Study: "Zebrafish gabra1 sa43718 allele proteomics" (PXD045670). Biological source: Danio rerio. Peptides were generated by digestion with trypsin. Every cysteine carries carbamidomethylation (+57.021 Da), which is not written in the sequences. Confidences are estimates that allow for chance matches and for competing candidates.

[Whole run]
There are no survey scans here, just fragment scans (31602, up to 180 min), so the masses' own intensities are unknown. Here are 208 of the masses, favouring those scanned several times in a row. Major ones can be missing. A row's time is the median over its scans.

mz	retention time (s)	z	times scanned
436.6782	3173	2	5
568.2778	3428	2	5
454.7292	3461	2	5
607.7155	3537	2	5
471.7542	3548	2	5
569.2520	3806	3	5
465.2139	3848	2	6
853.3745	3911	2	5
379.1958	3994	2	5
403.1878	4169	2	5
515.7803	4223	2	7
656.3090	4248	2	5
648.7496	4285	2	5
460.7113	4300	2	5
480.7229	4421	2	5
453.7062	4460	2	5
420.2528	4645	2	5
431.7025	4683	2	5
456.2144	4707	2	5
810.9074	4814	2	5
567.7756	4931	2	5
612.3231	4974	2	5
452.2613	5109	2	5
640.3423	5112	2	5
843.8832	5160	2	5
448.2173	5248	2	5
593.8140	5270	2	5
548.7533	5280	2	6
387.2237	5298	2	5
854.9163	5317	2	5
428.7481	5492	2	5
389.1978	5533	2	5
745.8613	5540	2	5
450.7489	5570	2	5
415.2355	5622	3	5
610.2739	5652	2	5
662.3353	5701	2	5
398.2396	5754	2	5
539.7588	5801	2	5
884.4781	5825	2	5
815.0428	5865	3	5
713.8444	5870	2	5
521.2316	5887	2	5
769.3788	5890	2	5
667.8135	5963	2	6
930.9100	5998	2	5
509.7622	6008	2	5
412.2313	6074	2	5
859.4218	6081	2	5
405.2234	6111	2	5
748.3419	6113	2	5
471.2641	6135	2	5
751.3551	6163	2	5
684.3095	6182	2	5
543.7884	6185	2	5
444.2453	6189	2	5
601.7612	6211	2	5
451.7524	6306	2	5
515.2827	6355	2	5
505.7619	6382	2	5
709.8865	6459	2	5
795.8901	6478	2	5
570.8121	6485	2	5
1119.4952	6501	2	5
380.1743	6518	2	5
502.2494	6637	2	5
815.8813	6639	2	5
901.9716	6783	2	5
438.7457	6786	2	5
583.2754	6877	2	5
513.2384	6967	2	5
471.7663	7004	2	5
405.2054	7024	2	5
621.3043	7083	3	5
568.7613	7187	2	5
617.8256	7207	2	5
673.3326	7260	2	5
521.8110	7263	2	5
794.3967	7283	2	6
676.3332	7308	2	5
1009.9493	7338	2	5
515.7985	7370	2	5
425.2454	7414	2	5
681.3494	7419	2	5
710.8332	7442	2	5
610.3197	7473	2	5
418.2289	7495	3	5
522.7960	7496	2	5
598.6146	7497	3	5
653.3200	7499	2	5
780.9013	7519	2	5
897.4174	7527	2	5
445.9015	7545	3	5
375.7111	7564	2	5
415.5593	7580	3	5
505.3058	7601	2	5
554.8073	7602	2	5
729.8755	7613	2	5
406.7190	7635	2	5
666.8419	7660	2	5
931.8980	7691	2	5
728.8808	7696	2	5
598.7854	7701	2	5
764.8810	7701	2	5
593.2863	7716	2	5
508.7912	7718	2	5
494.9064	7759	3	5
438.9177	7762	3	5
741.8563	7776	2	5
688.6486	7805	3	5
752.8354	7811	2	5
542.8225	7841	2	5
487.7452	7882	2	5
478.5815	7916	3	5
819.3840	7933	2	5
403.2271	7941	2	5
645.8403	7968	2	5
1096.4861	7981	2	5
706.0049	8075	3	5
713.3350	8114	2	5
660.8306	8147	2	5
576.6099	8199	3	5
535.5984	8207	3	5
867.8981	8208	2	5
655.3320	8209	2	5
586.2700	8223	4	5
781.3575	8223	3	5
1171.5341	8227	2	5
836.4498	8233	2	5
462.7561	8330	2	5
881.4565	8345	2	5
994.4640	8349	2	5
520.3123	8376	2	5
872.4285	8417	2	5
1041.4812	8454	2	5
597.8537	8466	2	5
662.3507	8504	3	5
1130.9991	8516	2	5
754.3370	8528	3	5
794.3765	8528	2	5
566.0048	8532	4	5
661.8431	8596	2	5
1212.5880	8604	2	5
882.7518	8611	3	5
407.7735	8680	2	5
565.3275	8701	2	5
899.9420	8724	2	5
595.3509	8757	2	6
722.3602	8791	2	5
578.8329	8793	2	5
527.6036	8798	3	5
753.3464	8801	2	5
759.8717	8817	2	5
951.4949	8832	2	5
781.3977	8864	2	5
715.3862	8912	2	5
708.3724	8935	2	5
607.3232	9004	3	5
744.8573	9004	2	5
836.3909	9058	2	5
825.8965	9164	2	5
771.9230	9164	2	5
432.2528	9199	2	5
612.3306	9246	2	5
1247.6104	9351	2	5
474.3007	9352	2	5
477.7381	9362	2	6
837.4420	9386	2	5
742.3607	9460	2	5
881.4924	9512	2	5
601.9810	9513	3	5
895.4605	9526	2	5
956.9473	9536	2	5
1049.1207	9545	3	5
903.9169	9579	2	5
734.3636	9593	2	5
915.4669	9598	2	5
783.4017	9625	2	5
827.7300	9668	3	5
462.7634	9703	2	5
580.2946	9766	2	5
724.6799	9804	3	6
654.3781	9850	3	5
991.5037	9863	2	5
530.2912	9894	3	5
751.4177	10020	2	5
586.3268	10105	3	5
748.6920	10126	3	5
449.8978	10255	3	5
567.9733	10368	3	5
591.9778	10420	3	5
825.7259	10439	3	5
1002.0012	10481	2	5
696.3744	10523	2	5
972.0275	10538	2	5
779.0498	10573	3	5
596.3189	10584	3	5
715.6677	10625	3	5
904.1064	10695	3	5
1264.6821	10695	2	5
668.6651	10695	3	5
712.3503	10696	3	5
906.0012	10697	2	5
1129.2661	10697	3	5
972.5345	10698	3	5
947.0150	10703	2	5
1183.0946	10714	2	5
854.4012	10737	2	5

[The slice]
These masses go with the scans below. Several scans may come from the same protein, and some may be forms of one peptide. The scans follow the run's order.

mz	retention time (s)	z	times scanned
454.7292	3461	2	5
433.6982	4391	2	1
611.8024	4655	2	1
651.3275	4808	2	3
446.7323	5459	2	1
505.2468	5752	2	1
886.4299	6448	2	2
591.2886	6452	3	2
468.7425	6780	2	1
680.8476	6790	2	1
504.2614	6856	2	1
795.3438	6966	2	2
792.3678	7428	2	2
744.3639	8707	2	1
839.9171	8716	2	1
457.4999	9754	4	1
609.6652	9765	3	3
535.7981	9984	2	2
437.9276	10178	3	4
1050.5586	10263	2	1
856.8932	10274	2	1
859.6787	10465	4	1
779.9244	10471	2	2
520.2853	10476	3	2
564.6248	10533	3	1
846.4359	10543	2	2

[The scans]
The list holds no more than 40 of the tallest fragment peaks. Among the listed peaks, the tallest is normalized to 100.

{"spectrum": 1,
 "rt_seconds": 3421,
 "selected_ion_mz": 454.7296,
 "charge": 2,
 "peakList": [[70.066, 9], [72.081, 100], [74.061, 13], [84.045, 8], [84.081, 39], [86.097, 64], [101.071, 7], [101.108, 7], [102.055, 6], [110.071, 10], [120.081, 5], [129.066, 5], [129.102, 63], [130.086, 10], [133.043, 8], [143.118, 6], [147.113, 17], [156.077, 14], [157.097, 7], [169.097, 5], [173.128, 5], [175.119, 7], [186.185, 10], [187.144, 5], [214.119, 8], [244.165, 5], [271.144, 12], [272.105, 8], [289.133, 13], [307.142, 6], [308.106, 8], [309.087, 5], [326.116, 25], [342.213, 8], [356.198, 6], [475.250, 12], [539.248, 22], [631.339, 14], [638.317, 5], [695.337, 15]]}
Match: GGVGVGSM(+15.99)TK (90%)
Marked peaks: imm V = 72.081, imm T = 74.061, imm K-NH3 = 84.081, imm K = 101.108, y1-H2O = 129.102, y1-NH3 = 130.086, y1 = 147.113, b3 = 214.119, y5-CH4SO = 475.250, y5 = 539.248, y7-CH4SO = 631.339, y6 = 638.317, y7 = 695.337

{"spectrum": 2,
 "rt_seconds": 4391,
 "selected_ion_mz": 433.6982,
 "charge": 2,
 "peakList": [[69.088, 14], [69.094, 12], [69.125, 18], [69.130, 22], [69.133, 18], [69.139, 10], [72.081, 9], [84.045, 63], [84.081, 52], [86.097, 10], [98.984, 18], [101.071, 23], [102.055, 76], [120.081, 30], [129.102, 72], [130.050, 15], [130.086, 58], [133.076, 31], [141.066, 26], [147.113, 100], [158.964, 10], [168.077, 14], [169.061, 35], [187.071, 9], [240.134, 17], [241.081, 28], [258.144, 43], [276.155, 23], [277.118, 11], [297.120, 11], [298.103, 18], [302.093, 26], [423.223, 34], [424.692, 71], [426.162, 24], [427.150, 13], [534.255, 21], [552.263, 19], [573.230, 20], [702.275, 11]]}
Match: QGEEFEK (99%)
Marked peaks: imm E-H2O = 84.045, imm K-NH3 = 84.081, a1 = 101.071, imm E = 102.055, imm F = 120.081, y1-H2O = 129.102, y1-NH3 = 130.086, y1 = 147.113, b2-H2O = 168.077, b2-NH3 = 169.061, internal GE = 187.071, y2-H2O = 258.144, y2 = 276.155, internal EF = 277.118, b3-H2O = 297.120, b3-NH3 = 298.103, y3 = 423.223, p-H2O(2+) = 424.692, b4-H2O = 426.162, b4-NH3 = 427.150, y4-H2O = 534.255, y4 = 552.263, b5-H2O = 573.230, b6-H2O = 702.275

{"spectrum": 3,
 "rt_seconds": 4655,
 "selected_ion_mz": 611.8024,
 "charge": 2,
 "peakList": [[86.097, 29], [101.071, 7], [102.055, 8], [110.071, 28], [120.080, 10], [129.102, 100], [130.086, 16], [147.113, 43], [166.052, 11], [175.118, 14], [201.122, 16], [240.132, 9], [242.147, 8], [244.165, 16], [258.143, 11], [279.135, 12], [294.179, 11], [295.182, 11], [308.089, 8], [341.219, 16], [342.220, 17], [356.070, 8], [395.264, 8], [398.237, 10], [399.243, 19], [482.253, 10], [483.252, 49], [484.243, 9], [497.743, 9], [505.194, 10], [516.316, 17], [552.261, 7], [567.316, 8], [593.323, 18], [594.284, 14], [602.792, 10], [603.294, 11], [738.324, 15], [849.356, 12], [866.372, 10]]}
Match: EVKQGEEFEK (90%)
Marked peaks: imm Q = 101.071, a1 = 102.055, imm F = 120.080, y1-H2O = 129.102, y1-NH3 = 130.086, y1 = 147.113, a2 = 201.122, y2-H2O = 258.143, y8(2+) = 497.743, y4 = 552.261, p-H2O(2+) = 602.792, p-NH3(2+) = 603.294, y6 = 738.324, y7-NH3 = 849.356

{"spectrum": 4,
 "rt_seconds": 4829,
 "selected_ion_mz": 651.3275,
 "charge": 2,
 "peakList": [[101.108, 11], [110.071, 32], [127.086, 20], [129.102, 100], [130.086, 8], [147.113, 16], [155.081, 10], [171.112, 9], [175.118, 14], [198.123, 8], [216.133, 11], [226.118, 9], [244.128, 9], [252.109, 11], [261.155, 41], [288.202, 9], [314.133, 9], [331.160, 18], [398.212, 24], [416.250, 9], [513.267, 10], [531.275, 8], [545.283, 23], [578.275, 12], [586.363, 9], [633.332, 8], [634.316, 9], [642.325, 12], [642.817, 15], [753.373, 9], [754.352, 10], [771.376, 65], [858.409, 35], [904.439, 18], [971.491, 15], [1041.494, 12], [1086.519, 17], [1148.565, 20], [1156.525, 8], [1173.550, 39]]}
Match: KAGCKNFYWK (60%)
Marked peaks: a1 = 101.108, y1-H2O = 129.102, y1-NH3 = 130.086, y1 = 147.113, b5 = 545.283, b9(2+) = 578.275, p-H2O(2+) = 642.325, p-NH3(2+) = 642.817, y9-NH3 = 1156.525, y9 = 1173.550

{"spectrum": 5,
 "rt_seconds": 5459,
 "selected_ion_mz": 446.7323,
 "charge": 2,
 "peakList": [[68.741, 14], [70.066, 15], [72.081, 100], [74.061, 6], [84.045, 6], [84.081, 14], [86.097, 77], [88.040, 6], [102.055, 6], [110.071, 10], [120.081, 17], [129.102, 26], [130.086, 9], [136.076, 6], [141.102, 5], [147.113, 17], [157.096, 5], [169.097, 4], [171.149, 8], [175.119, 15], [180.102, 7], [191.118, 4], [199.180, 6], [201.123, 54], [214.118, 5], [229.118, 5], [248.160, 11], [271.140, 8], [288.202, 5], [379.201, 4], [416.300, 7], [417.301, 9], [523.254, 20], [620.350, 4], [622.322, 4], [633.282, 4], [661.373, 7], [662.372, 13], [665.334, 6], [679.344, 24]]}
Compared with scan 1, the neutral mass is about 15.99 Da lighter. Shared peaks include that scan's b3 and y1. Moved by the same mass: scan 1's y5 to 523.254, y6 to 622.322, y7 to 679.344.
Match: GGVGVGSMTK (99%)
Marked peaks: imm V = 72.081, imm T = 74.061, imm K-NH3 = 84.081, y1-H2O = 129.102, y1-NH3 = 130.086, y1 = 147.113, b3 = 214.118, y2 = 248.160, b4 = 271.140, y3 = 379.201, y5 = 523.254, y6 = 622.322, y7 = 679.344

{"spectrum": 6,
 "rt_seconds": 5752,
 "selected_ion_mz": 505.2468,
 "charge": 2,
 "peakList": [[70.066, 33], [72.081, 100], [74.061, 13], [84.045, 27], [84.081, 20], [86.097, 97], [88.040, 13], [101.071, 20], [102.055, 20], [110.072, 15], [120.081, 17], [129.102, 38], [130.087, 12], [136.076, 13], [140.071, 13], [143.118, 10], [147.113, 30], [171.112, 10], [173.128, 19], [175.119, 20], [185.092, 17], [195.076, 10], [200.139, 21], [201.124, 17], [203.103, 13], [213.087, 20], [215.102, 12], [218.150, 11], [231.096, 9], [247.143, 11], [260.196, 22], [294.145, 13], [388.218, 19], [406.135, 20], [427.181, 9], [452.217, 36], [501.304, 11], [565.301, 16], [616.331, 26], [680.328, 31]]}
Match: ETVDISM(+15.99)AK (99%)
Marked peaks: imm V = 72.081, imm T = 74.061, imm E-H2O = 84.045, imm K-NH3 = 84.081, imm L/I = 86.097, imm D = 88.040, a1 = 102.055, y1-H2O = 129.102, y1-NH3 = 130.087, y1 = 147.113, y2-H2O = 200.139, y2-NH3 = 201.124, a2 = 203.103, b2-H2O = 213.087, internal VD = 215.102, y2 = 218.150, b2 = 231.096, y4-CH4SO = 388.218, b4-H2O = 427.181, y4 = 452.217, y5-CH4SO = 501.304, y5 = 565.301, y6-CH4SO = 616.331, y6 = 680.328

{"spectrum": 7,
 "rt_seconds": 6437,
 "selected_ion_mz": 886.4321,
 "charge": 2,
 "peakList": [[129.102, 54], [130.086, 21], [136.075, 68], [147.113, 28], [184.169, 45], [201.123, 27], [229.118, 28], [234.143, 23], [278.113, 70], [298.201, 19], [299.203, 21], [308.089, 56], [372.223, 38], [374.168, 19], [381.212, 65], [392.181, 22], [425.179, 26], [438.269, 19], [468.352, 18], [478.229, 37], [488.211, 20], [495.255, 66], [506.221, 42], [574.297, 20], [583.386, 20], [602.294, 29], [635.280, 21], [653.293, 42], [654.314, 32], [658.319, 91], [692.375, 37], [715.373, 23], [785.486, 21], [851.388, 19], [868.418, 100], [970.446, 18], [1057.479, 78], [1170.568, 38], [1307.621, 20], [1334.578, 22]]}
Match: SLYTHISGDTSGDYKK (90%)
Marked peaks: y1-H2O = 129.102, y1-NH3 = 130.086, imm Y = 136.075, y1 = 147.113, b2 = 201.123, y3 = 438.269, a5 = 574.297, b5 = 602.294, y12(2+) = 654.314, b6 = 715.373, y9 = 970.446, y10 = 1057.479, y11 = 1170.568, y12 = 1307.621, b13 = 1334.578

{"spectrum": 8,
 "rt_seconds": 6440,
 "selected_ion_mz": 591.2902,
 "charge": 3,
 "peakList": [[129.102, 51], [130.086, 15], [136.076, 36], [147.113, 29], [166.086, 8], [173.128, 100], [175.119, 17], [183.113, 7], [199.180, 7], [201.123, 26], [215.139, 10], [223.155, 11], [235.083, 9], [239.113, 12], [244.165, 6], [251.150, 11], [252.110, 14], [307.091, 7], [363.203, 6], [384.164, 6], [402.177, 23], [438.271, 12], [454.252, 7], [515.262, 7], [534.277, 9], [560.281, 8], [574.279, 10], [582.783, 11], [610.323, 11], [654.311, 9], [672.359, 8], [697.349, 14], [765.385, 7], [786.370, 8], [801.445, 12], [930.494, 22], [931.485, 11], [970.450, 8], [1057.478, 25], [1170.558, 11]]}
The same neutral mass as scan 7, at another charge and at about the same time. The peaks in common include scan 7's b2, y1, y3, y9, y10, y11 and y12(2+).
Match: SLYTHISGDTSGDYKK (99%)
Marked peaks: y1-H2O = 129.102, y1-NH3 = 130.086, imm Y = 136.076, y1 = 147.113, a2 = 173.128, b2-H2O = 183.113, b2 = 201.123, internal HI-CO = 223.155, internal TH = 239.113, internal HI = 251.150, internal YTH-H2O = 384.164, internal YTH = 402.177, y3 = 438.271, internal LYTH = 515.262, y5 = 610.323, y12(2+) = 654.311, y6 = 697.349, y14(2+) = 786.370, y9 = 970.450, y10 = 1057.478, y11 = 1170.558

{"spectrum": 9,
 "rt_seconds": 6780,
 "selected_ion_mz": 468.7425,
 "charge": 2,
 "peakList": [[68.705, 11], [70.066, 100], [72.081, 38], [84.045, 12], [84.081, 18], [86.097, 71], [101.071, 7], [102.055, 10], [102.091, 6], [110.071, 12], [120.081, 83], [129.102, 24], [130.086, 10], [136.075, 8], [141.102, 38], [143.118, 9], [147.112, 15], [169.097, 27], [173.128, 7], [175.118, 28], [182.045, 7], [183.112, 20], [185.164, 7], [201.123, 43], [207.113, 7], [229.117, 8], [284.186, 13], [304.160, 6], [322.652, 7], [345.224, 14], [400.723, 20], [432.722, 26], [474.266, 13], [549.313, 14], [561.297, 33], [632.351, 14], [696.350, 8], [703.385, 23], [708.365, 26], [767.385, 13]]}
Match: EVFSEAVR (99%)
Marked peaks: imm V = 72.081, imm E-H2O = 84.045, a1 = 102.055, imm F = 120.081, y1 = 175.118, a2 = 201.123, b2 = 229.117, y3 = 345.224, y4 = 474.266, y5 = 561.297, y6 = 708.365

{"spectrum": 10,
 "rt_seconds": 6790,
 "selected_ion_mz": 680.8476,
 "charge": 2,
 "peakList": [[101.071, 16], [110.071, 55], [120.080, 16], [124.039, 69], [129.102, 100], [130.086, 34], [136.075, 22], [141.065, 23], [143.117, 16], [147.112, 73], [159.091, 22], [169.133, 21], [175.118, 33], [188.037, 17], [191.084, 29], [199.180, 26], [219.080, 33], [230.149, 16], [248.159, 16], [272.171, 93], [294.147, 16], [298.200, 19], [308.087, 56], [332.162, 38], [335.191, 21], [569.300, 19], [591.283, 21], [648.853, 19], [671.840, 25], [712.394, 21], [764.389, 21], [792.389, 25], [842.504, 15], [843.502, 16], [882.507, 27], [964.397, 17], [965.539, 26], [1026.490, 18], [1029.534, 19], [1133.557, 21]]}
Match: M(+15.99)AIM(+15.99)GIHSEVLK (90%)
Marked peaks: imm H = 110.071, y1-H2O = 129.102, y1-NH3 = 130.086, y1 = 147.112, a2 = 191.084, b2 = 219.080, b3 = 332.162, p-CH4SO(2+) = 648.853, p-H2O(2+) = 671.840, y6 = 712.394, y8 = 882.507, y9-CH4SO = 965.539, y9 = 1029.534

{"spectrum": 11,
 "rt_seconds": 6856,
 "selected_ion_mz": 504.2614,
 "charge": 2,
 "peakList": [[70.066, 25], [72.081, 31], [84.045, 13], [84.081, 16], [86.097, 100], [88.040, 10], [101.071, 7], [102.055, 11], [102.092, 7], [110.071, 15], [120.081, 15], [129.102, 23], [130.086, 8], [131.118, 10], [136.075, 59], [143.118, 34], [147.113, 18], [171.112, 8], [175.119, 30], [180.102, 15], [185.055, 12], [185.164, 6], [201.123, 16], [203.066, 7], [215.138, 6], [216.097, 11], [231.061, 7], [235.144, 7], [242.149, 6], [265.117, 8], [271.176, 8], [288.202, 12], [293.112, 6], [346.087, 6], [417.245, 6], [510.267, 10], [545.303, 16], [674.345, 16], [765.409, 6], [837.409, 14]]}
Match: GLYEQEIR (99%)
Marked peaks: imm E-H2O = 84.045, imm L/I = 86.097, imm Q = 101.071, imm E = 102.055, imm Y = 136.075, a2 = 143.118, b2 = 171.112, y1 = 175.119, internal YE-CO = 265.117, y2-NH3 = 271.176, y2 = 288.202, internal YE = 293.112, y3 = 417.245, y4 = 545.303, y5 = 674.345, y6 = 837.409

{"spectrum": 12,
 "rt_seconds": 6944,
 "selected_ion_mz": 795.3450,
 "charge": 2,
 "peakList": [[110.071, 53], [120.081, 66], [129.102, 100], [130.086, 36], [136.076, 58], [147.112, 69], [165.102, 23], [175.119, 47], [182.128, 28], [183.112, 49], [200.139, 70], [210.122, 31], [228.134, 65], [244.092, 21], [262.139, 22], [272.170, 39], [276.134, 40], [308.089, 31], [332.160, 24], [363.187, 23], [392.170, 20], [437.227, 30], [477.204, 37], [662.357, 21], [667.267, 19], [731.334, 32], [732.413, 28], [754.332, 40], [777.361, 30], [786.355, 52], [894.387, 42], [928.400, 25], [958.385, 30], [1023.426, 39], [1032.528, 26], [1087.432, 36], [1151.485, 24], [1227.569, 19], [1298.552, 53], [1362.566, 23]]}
Match: QVFQEYQQM(+15.99)CGR (99%)
Marked peaks: imm F = 120.081, imm Y = 136.076, y1 = 175.119, a2 = 200.139, b2-H2O = 210.122, b2 = 228.134, y3 = 392.170, y5 = 667.267, b6-H2O = 777.361, y7-CH4SO = 894.387, y7 = 958.385, y8-CH4SO = 1023.426, y8 = 1087.432, y9-CH4SO = 1151.485, y10-CH4SO = 1298.552, y10 = 1362.566

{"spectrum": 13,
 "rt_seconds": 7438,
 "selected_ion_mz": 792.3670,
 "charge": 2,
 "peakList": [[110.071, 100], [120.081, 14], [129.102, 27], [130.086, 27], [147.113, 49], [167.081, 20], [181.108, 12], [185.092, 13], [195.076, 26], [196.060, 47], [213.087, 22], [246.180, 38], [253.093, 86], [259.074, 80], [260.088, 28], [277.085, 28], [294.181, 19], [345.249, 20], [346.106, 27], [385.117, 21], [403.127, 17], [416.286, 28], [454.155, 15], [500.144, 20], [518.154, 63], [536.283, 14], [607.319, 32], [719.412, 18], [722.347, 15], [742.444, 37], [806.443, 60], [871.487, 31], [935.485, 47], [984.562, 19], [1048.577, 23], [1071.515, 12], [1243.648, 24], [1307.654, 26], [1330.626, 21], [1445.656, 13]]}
Match: EM(+15.99)SGDLESGM(+15.99)VAVVK (99%)
Marked peaks: y1-H2O = 129.102, y1-NH3 = 130.086, y1 = 147.113, b2-CH4SO = 213.087, y2 = 246.180, b2-H2O = 259.074, internal SGD = 260.088, b2 = 277.085, y3 = 345.249, b3-H2O = 346.106, b4-H2O = 403.127, y4 = 416.286, b5-H2O = 518.154, y7 = 719.412, y8-CH4SO = 742.444, y8 = 806.443, y9-CH4SO = 871.487, y9 = 935.485, y10 = 1048.577, y13-CH4SO = 1243.648, y13 = 1307.654

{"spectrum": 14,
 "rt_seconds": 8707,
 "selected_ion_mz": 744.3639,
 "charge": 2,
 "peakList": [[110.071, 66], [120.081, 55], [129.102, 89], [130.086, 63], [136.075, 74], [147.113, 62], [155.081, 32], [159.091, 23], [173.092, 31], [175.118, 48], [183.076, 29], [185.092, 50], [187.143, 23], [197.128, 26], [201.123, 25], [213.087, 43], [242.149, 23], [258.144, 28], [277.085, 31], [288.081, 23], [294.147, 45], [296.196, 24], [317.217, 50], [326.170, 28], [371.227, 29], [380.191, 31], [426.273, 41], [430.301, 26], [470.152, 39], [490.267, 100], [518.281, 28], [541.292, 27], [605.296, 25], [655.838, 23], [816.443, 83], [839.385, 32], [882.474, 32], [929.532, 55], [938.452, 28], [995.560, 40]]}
Match: EADDGALAQVELEK (90%)
Marked peaks: y1-H2O = 129.102, y1-NH3 = 130.086, y1 = 147.113, a2 = 173.092, b2-H2O = 183.076, internal GAL = 242.149, y2-H2O = 258.144, internal DDG = 288.081, y3-H2O = 371.227, b5-H2O = 470.152, y4 = 518.281, y7 = 816.443, y8 = 929.532

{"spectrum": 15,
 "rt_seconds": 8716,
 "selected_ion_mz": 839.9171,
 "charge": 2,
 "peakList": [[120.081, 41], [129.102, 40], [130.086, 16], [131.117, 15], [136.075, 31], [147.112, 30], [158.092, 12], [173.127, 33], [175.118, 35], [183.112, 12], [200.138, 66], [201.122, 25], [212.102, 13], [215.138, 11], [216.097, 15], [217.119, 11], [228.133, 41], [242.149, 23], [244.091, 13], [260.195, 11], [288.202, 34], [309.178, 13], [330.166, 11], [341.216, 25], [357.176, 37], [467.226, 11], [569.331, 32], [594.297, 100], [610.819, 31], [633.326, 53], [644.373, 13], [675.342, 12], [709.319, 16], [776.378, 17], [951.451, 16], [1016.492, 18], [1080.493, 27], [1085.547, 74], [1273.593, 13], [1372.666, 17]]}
Match: SLEELRLEDYQAGR (90%)
Marked peaks: imm Y = 136.075, y1-NH3 = 158.092, a2 = 173.127, y1 = 175.118, b2-H2O = 183.112, b2 = 201.122, b3 = 330.166, y8-H2O(2+) = 467.226, y5 = 594.297, y10(2+) = 610.819, y11(2+) = 675.342, y6 = 709.319, y8 = 951.451, b9 = 1085.547

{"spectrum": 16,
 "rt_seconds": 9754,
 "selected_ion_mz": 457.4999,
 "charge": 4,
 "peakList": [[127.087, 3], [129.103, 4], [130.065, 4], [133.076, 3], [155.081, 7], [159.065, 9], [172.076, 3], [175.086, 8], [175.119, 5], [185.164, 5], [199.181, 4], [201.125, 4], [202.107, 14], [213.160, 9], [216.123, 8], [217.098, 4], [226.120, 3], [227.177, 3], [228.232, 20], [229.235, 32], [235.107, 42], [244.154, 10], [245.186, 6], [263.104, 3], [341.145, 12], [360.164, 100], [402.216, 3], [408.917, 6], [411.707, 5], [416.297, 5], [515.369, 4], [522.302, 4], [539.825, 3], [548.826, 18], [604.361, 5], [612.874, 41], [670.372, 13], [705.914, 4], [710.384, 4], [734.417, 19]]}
Match: DFPGADPLRDVEVLRK (90%)
Marked peaks: y1-H2O = 129.103, internal PGA = 226.120, a2 = 235.107, b2 = 263.104, internal PGAD = 341.145, y10(3+) = 408.917, y3 = 416.297, y4 = 515.369, y14(3+) = 522.302, y10-NH3(2+) = 604.361, y10(2+) = 612.874, y12(2+) = 705.914, internal PLRDVE = 710.384, y13(2+) = 734.417

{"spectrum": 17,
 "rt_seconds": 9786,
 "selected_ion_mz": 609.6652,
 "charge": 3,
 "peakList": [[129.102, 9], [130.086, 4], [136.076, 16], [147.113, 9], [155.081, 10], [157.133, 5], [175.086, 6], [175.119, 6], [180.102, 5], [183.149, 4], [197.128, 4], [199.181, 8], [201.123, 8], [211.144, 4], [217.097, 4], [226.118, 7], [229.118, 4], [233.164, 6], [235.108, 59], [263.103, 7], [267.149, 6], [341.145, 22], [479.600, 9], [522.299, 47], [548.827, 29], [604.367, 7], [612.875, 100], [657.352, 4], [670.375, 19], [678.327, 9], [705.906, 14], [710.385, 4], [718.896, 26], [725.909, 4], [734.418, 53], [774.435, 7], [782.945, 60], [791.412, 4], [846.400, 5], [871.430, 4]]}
The same neutral mass as scan 16, at another charge. Recurring here: scan 16's b2, y10(2+), y12(2+), y13(2+) and y14(3+).
Match: DFPGADPLRDVEVLRK (90%)
Marked peaks: y1-H2O = 129.102, y1-NH3 = 130.086, y1 = 147.113, internal PG = 155.081, internal PL-CO = 183.149, internal VE-CO = 201.123, internal PL = 211.144, internal PGA = 226.118, internal VE = 229.118, a2 = 235.108, b2 = 263.103, internal PGAD = 341.145, y14(3+) = 522.299, y10-NH3(2+) = 604.367, y10(2+) = 612.875, y12(2+) = 705.906, internal PLRDVE = 710.385, y13-NH3(2+) = 725.909, y13(2+) = 734.418, y14-NH3(2+) = 774.435, y14(2+) = 782.945

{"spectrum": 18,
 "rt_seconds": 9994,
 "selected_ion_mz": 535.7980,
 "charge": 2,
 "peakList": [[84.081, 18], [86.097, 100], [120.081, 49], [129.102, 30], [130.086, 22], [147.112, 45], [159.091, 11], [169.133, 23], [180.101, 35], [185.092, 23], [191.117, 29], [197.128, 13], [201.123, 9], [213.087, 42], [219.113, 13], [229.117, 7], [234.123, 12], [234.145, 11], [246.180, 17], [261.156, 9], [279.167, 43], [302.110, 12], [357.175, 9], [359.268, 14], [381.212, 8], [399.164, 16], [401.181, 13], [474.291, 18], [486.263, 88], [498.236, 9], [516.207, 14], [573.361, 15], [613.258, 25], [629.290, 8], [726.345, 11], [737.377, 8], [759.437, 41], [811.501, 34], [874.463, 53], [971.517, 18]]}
Match: VPDWVDIVK (99%)
Marked peaks: imm K-NH3 = 84.081, imm L/I = 86.097, y1-H2O = 129.102, y1-NH3 = 130.086, y1 = 147.112, imm W = 159.091, a2 = 169.133, internal PD-CO = 185.092, b2 = 197.128, internal DI-CO = 201.123, internal PD = 213.087, internal DI = 229.117, y2 = 246.180, internal DW = 302.110, y3 = 359.268, internal PDW = 399.164, internal DWV = 401.181, y4 = 474.291, y8(2+) = 486.263, b4 = 498.236, internal DWVD = 516.207, y5 = 573.361, internal PDWVD = 613.258, internal PDWVDI = 726.345, y6 = 759.437, y7 = 874.463, y8 = 971.517

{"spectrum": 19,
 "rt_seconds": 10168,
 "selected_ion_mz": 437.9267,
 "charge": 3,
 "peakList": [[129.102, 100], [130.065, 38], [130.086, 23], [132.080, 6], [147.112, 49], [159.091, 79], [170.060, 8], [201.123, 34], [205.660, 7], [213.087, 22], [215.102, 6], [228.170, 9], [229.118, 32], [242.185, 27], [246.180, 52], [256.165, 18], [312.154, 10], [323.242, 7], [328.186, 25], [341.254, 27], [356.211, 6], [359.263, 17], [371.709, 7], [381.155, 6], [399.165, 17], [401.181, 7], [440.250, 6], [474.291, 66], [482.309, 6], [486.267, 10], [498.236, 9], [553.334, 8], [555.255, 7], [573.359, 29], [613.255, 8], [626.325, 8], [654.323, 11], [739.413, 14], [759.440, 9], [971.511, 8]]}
Against scan 18, the neutral mass is about 241.18 Da heavier. Recurring here: scan 18's y1, y2, y3, y4, y5, y6, y8 and y8(2+). Shifted by that mass: that scan's b4 to 739.413 (b6 here).
Match: LKVPDWVDIVK (99%)
Marked peaks: y1-H2O = 129.102, y1-NH3 = 130.086, y1 = 147.112, imm W = 159.091, internal DI-CO = 201.123, internal PD = 213.087, internal VD = 215.102, y2-H2O = 228.170, internal DI = 229.118, b2 = 242.185, y2 = 246.180, internal VPD = 312.154, b3-H2O = 323.242, internal VDI = 328.186, b3 = 341.254, y3 = 359.263, y6-NH3(2+) = 371.709, internal PDW = 399.165, internal DWV = 401.181, internal KVPD = 440.250, y4 = 474.291, y8(2+) = 486.267, internal VPDW = 498.236, b5 = 553.334, y5 = 573.359, b6 = 739.413, y6 = 759.440, y8 = 971.511

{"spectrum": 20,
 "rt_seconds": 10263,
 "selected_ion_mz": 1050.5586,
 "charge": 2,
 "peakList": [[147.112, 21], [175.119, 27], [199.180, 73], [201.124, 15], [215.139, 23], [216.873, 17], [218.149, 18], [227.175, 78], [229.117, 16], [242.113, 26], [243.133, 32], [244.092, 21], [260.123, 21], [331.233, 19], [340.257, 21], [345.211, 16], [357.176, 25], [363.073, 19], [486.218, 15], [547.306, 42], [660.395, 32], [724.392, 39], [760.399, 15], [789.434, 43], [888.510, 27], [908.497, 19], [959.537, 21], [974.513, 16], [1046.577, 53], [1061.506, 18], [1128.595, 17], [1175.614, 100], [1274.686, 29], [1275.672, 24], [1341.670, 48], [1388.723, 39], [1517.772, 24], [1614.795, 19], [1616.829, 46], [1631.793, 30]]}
Match: LILENENVESAVELSEIAK (99%)
Marked peaks: y1 = 147.112, a2 = 199.180, y2-NH3 = 201.124, internal LE-CO = 215.139, y2 = 218.149, b2 = 227.175, internal VE = 229.117, internal LE = 243.133, internal EN = 244.092, y3 = 331.233, b3 = 340.257, internal LEN = 357.176, internal LENE = 486.218, y5 = 547.306, y6 = 660.395, y7 = 789.434, y8 = 888.510, y9 = 959.537, y10 = 1046.577, y11 = 1175.614, y12 = 1274.686, y13 = 1388.723, y14 = 1517.772, y15-NH3 = 1614.795, y15 = 1631.793

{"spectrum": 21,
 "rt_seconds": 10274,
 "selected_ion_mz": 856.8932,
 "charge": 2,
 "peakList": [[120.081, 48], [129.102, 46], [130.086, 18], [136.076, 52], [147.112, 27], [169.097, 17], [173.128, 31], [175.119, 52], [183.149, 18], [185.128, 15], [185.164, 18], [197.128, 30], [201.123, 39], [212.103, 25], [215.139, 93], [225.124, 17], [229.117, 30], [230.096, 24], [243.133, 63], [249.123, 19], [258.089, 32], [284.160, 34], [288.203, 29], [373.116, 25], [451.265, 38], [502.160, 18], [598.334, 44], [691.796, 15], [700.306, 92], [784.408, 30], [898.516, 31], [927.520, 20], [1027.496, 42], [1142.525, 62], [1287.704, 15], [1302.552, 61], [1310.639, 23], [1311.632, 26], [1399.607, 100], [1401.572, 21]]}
Match: ELAPCDENWFYIR (99%)
Marked peaks: imm F = 120.081, imm Y = 136.076, internal AP = 169.097, y1 = 175.119, internal LA = 185.128, a2 = 215.139, b2-H2O = 225.124, internal PC-CO = 230.096, b2 = 243.133, internal PC = 258.089, y2 = 288.203, internal PCD = 373.116, y3 = 451.265, internal PCDE = 502.160, y4 = 598.334, y10-NH3(2+) = 691.796, y10(2+) = 700.306, y5 = 784.408, y7 = 1027.496, y8 = 1142.525, y9 = 1302.552, y10 = 1399.607

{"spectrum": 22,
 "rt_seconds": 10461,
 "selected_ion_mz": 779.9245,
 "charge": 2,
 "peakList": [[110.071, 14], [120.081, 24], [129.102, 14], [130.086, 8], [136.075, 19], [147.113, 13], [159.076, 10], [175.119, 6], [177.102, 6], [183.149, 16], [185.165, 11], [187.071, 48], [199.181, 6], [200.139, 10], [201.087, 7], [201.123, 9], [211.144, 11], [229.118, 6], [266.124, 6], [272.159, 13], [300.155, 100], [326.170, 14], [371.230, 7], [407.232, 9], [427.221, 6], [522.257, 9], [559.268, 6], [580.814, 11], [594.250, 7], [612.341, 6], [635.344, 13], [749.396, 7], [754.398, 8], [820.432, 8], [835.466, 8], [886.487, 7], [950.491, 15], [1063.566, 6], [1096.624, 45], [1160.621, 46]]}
Match: GELVPLDTVLDM(+15.99)IK (99%)
Marked peaks: y1-H2O = 129.102, y1-NH3 = 130.086, y1 = 147.113, a2 = 159.076, internal PL-CO = 183.149, b2 = 187.071, internal TV = 201.123, internal PL = 211.144, internal LD = 229.118, a3 = 272.159, b3 = 300.155, internal PLD = 326.170, y3 = 407.232, internal PLDT = 427.221, y4 = 522.257, y10(2+) = 580.814, y5 = 635.344, y7 = 835.466, y8-CH4SO = 886.487, y8 = 950.491, y9 = 1063.566, y10-CH4SO = 1096.624, y10 = 1160.621

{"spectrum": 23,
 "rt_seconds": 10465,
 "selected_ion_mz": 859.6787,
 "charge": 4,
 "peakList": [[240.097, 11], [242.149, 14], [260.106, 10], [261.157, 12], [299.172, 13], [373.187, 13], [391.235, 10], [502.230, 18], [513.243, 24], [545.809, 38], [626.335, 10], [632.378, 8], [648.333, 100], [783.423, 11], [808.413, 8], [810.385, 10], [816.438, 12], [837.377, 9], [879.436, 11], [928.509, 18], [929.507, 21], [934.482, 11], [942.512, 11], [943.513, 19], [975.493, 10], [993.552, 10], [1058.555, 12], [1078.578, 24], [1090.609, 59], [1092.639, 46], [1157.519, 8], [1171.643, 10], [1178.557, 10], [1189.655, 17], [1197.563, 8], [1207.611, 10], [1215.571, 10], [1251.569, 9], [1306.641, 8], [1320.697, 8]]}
Match: SFATDAIHVGSEPEQWSSM(+15.99)AVVPPISLSTTFK (60%)
Marked peaks: y10(2+) = 545.809, y7 = 783.423, y9 = 993.552, y10 = 1090.609, b12 = 1215.571

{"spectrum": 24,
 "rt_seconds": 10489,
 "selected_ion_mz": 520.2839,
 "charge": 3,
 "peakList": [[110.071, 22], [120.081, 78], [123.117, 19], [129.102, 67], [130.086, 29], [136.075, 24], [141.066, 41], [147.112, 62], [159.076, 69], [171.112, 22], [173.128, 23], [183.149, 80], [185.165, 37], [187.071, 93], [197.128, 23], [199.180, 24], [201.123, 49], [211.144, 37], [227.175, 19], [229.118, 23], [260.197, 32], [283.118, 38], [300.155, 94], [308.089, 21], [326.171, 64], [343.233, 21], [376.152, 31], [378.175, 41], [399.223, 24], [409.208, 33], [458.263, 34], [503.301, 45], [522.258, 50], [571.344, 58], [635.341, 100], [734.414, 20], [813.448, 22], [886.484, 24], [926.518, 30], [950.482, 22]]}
The same neutral mass as scan 22, at another charge and at about the same time. Shared peaks include scan 22's b2, b3, y1, y4, y5 and y8.
Match: GELVPLDTVLDM(+15.99)IK (99%)
Marked peaks: y1-H2O = 129.102, y1-NH3 = 130.086, y1 = 147.112, a2 = 159.076, b2 = 187.071, y2 = 260.197, b3 = 300.155, internal PLD = 326.171, y3-CH4SO = 343.233, internal LDM(+15.99) = 376.152, b4 = 399.223, y12(3+) = 458.263, y4 = 522.258, y5-CH4SO = 571.344, y5 = 635.341, y6 = 734.414, y8-CH4SO = 886.484, y8 = 950.482

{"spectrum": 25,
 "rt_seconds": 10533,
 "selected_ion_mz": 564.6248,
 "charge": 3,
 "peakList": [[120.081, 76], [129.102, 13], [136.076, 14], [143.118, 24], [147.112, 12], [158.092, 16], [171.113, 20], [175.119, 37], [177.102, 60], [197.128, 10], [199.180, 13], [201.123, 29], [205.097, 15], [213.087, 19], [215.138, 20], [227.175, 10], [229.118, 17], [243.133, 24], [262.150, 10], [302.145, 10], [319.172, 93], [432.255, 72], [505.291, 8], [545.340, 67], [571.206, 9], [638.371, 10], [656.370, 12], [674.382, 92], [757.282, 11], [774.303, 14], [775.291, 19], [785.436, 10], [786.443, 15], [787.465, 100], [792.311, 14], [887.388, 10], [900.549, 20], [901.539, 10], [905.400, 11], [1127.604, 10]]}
Match: GFGTDENAIIELLGSR (99%)
Marked peaks: imm F = 120.081, internal LG-CO = 143.118, y1-NH3 = 158.092, internal LG = 171.113, y1 = 175.119, a2 = 177.102, internal II-CO = 199.180, b2 = 205.097, internal IE-CO = 215.138, internal II = 227.175, internal IE = 243.133, y2 = 262.150, y3-NH3 = 302.145, y3 = 319.172, y4 = 432.255, y5 = 545.340, y6-H2O = 656.370, y6 = 674.382, b8-H2O = 774.303, b8-NH3 = 775.291, y7 = 787.465, b8 = 792.311, b9-H2O = 887.388, y8 = 900.549, b9 = 905.400

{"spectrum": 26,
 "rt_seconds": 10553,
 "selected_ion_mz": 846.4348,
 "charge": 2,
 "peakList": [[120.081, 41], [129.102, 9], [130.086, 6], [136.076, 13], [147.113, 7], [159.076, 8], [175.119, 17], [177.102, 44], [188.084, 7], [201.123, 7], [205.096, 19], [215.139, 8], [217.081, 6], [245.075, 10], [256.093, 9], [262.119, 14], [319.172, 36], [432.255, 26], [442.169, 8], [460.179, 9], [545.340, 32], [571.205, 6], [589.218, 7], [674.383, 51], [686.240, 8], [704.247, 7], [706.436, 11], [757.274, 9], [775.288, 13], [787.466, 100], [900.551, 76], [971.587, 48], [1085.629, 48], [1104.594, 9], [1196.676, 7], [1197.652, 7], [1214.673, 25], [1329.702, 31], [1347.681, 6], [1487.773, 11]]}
The same neutral mass as scan 25, at another charge and at about the same time. The peaks in common include scan 25's b2, y1, y3, y4, y5, y6, y7 and y8.
Match: GFGTDENAIIELLGSR (99%)
Marked peaks: imm F = 120.081, internal GT = 159.076, y1 = 175.119, a2 = 177.102, b2 = 205.096, internal TD = 217.081, internal DE = 245.075, b3 = 262.119, y3 = 319.172, y4 = 432.255, b5-H2O = 460.179, y5 = 545.340, b6-H2O = 589.218, y6 = 674.383, b7-NH3 = 704.247, b8-NH3 = 775.288, y7 = 787.466, y8 = 900.551, y9 = 971.587, y10 = 1085.629, y11-NH3 = 1197.652, y11 = 1214.673, y12 = 1329.702, y14 = 1487.773

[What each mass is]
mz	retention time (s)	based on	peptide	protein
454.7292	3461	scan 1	GGVGVGSM(+15.99)TK	rps19
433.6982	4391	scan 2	QGEEFEK	ak1
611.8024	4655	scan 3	EVKQGEEFEK	ak1
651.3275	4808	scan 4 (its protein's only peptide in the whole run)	KAGCKNFYWK (uncertain)	sst1.2, if the peptide is right (rests on one peptide)
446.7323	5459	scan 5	GGVGVGSMTK	rps19
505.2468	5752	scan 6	ETVDISM(+15.99)AK	anxa11b
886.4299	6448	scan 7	SLYTHISGDTSGDYKK	anxa11b
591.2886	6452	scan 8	SLYTHISGDTSGDYKK	anxa11b
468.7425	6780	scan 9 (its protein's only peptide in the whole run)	EVFSEAVR	tsr2 (rests on one peptide)
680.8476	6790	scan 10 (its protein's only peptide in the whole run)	M(+15.99)AIM(+15.99)GIHSEVLK	actn3a (rests on one peptide)
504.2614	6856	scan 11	GLYEQEIR	nefla
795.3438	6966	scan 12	QVFQEYQQM(+15.99)CGR	anxa11b
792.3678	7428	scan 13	EM(+15.99)SGDLESGM(+15.99)VAVVK	anxa11b
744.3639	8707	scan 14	EADDGALAQVELEK	nefla
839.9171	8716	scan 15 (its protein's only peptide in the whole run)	SLEELRLEDYQAGR	nup98 (rests on one peptide)
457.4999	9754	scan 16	DFPGADPLRDVEVLRK	anxa11b
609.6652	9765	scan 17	DFPGADPLRDVEVLRK	anxa11b
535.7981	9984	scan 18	VPDWVDIVK	rps19
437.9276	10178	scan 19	LKVPDWVDIVK	rps19
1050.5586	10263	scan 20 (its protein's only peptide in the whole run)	LILENENVESAVELSEIAK	atad1b (rests on one peptide)
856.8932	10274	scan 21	ELAPCDENWFYIR	rps19
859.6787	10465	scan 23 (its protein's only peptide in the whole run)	SFATDAIHVGSEPEQWSSM(+15.99)AVVPPISLSTTFK (uncertain)	cth, if the peptide is right (rests on one peptide)
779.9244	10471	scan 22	GELVPLDTVLDM(+15.99)IK	ak1
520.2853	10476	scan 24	GELVPLDTVLDM(+15.99)IK	ak1
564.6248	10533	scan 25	GFGTDENAIIELLGSR	anxa11b
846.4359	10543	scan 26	GFGTDENAIIELLGSR	anxa11b

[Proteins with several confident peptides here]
- Scans 1, 5, 18, 19 and 21: 4 peptides of Small ribosomal subunit protein eS19 (rps19, A0A0R4IJ49). These scans cover residues 35-45, 51-63 and 75-84 of its 152 residues.
- Scans 2, 3, 22 and 24: 3 peptides of Adenylate kinase isoenzyme 1 isoform X1 (ak1, A0AC58JIH8). These scans cover residues 64-77 and 98-107 of its 194 residues.
- Scans 6, 7, 8, 12, 13, 16, 17, 25 and 26: 6 peptides of Annexin (anxa11b, Q804G3). These scans cover residues 176-191, 195-210, 330-338, 373-384, 393-407 and 460-475 of its 485 residues.
- Scans 11 and 14: 2 peptides of Neurofilament light polypeptide (nefla, A0A8M9PUK6). These scans cover residues 136-143 and 197-210 of its 712 residues.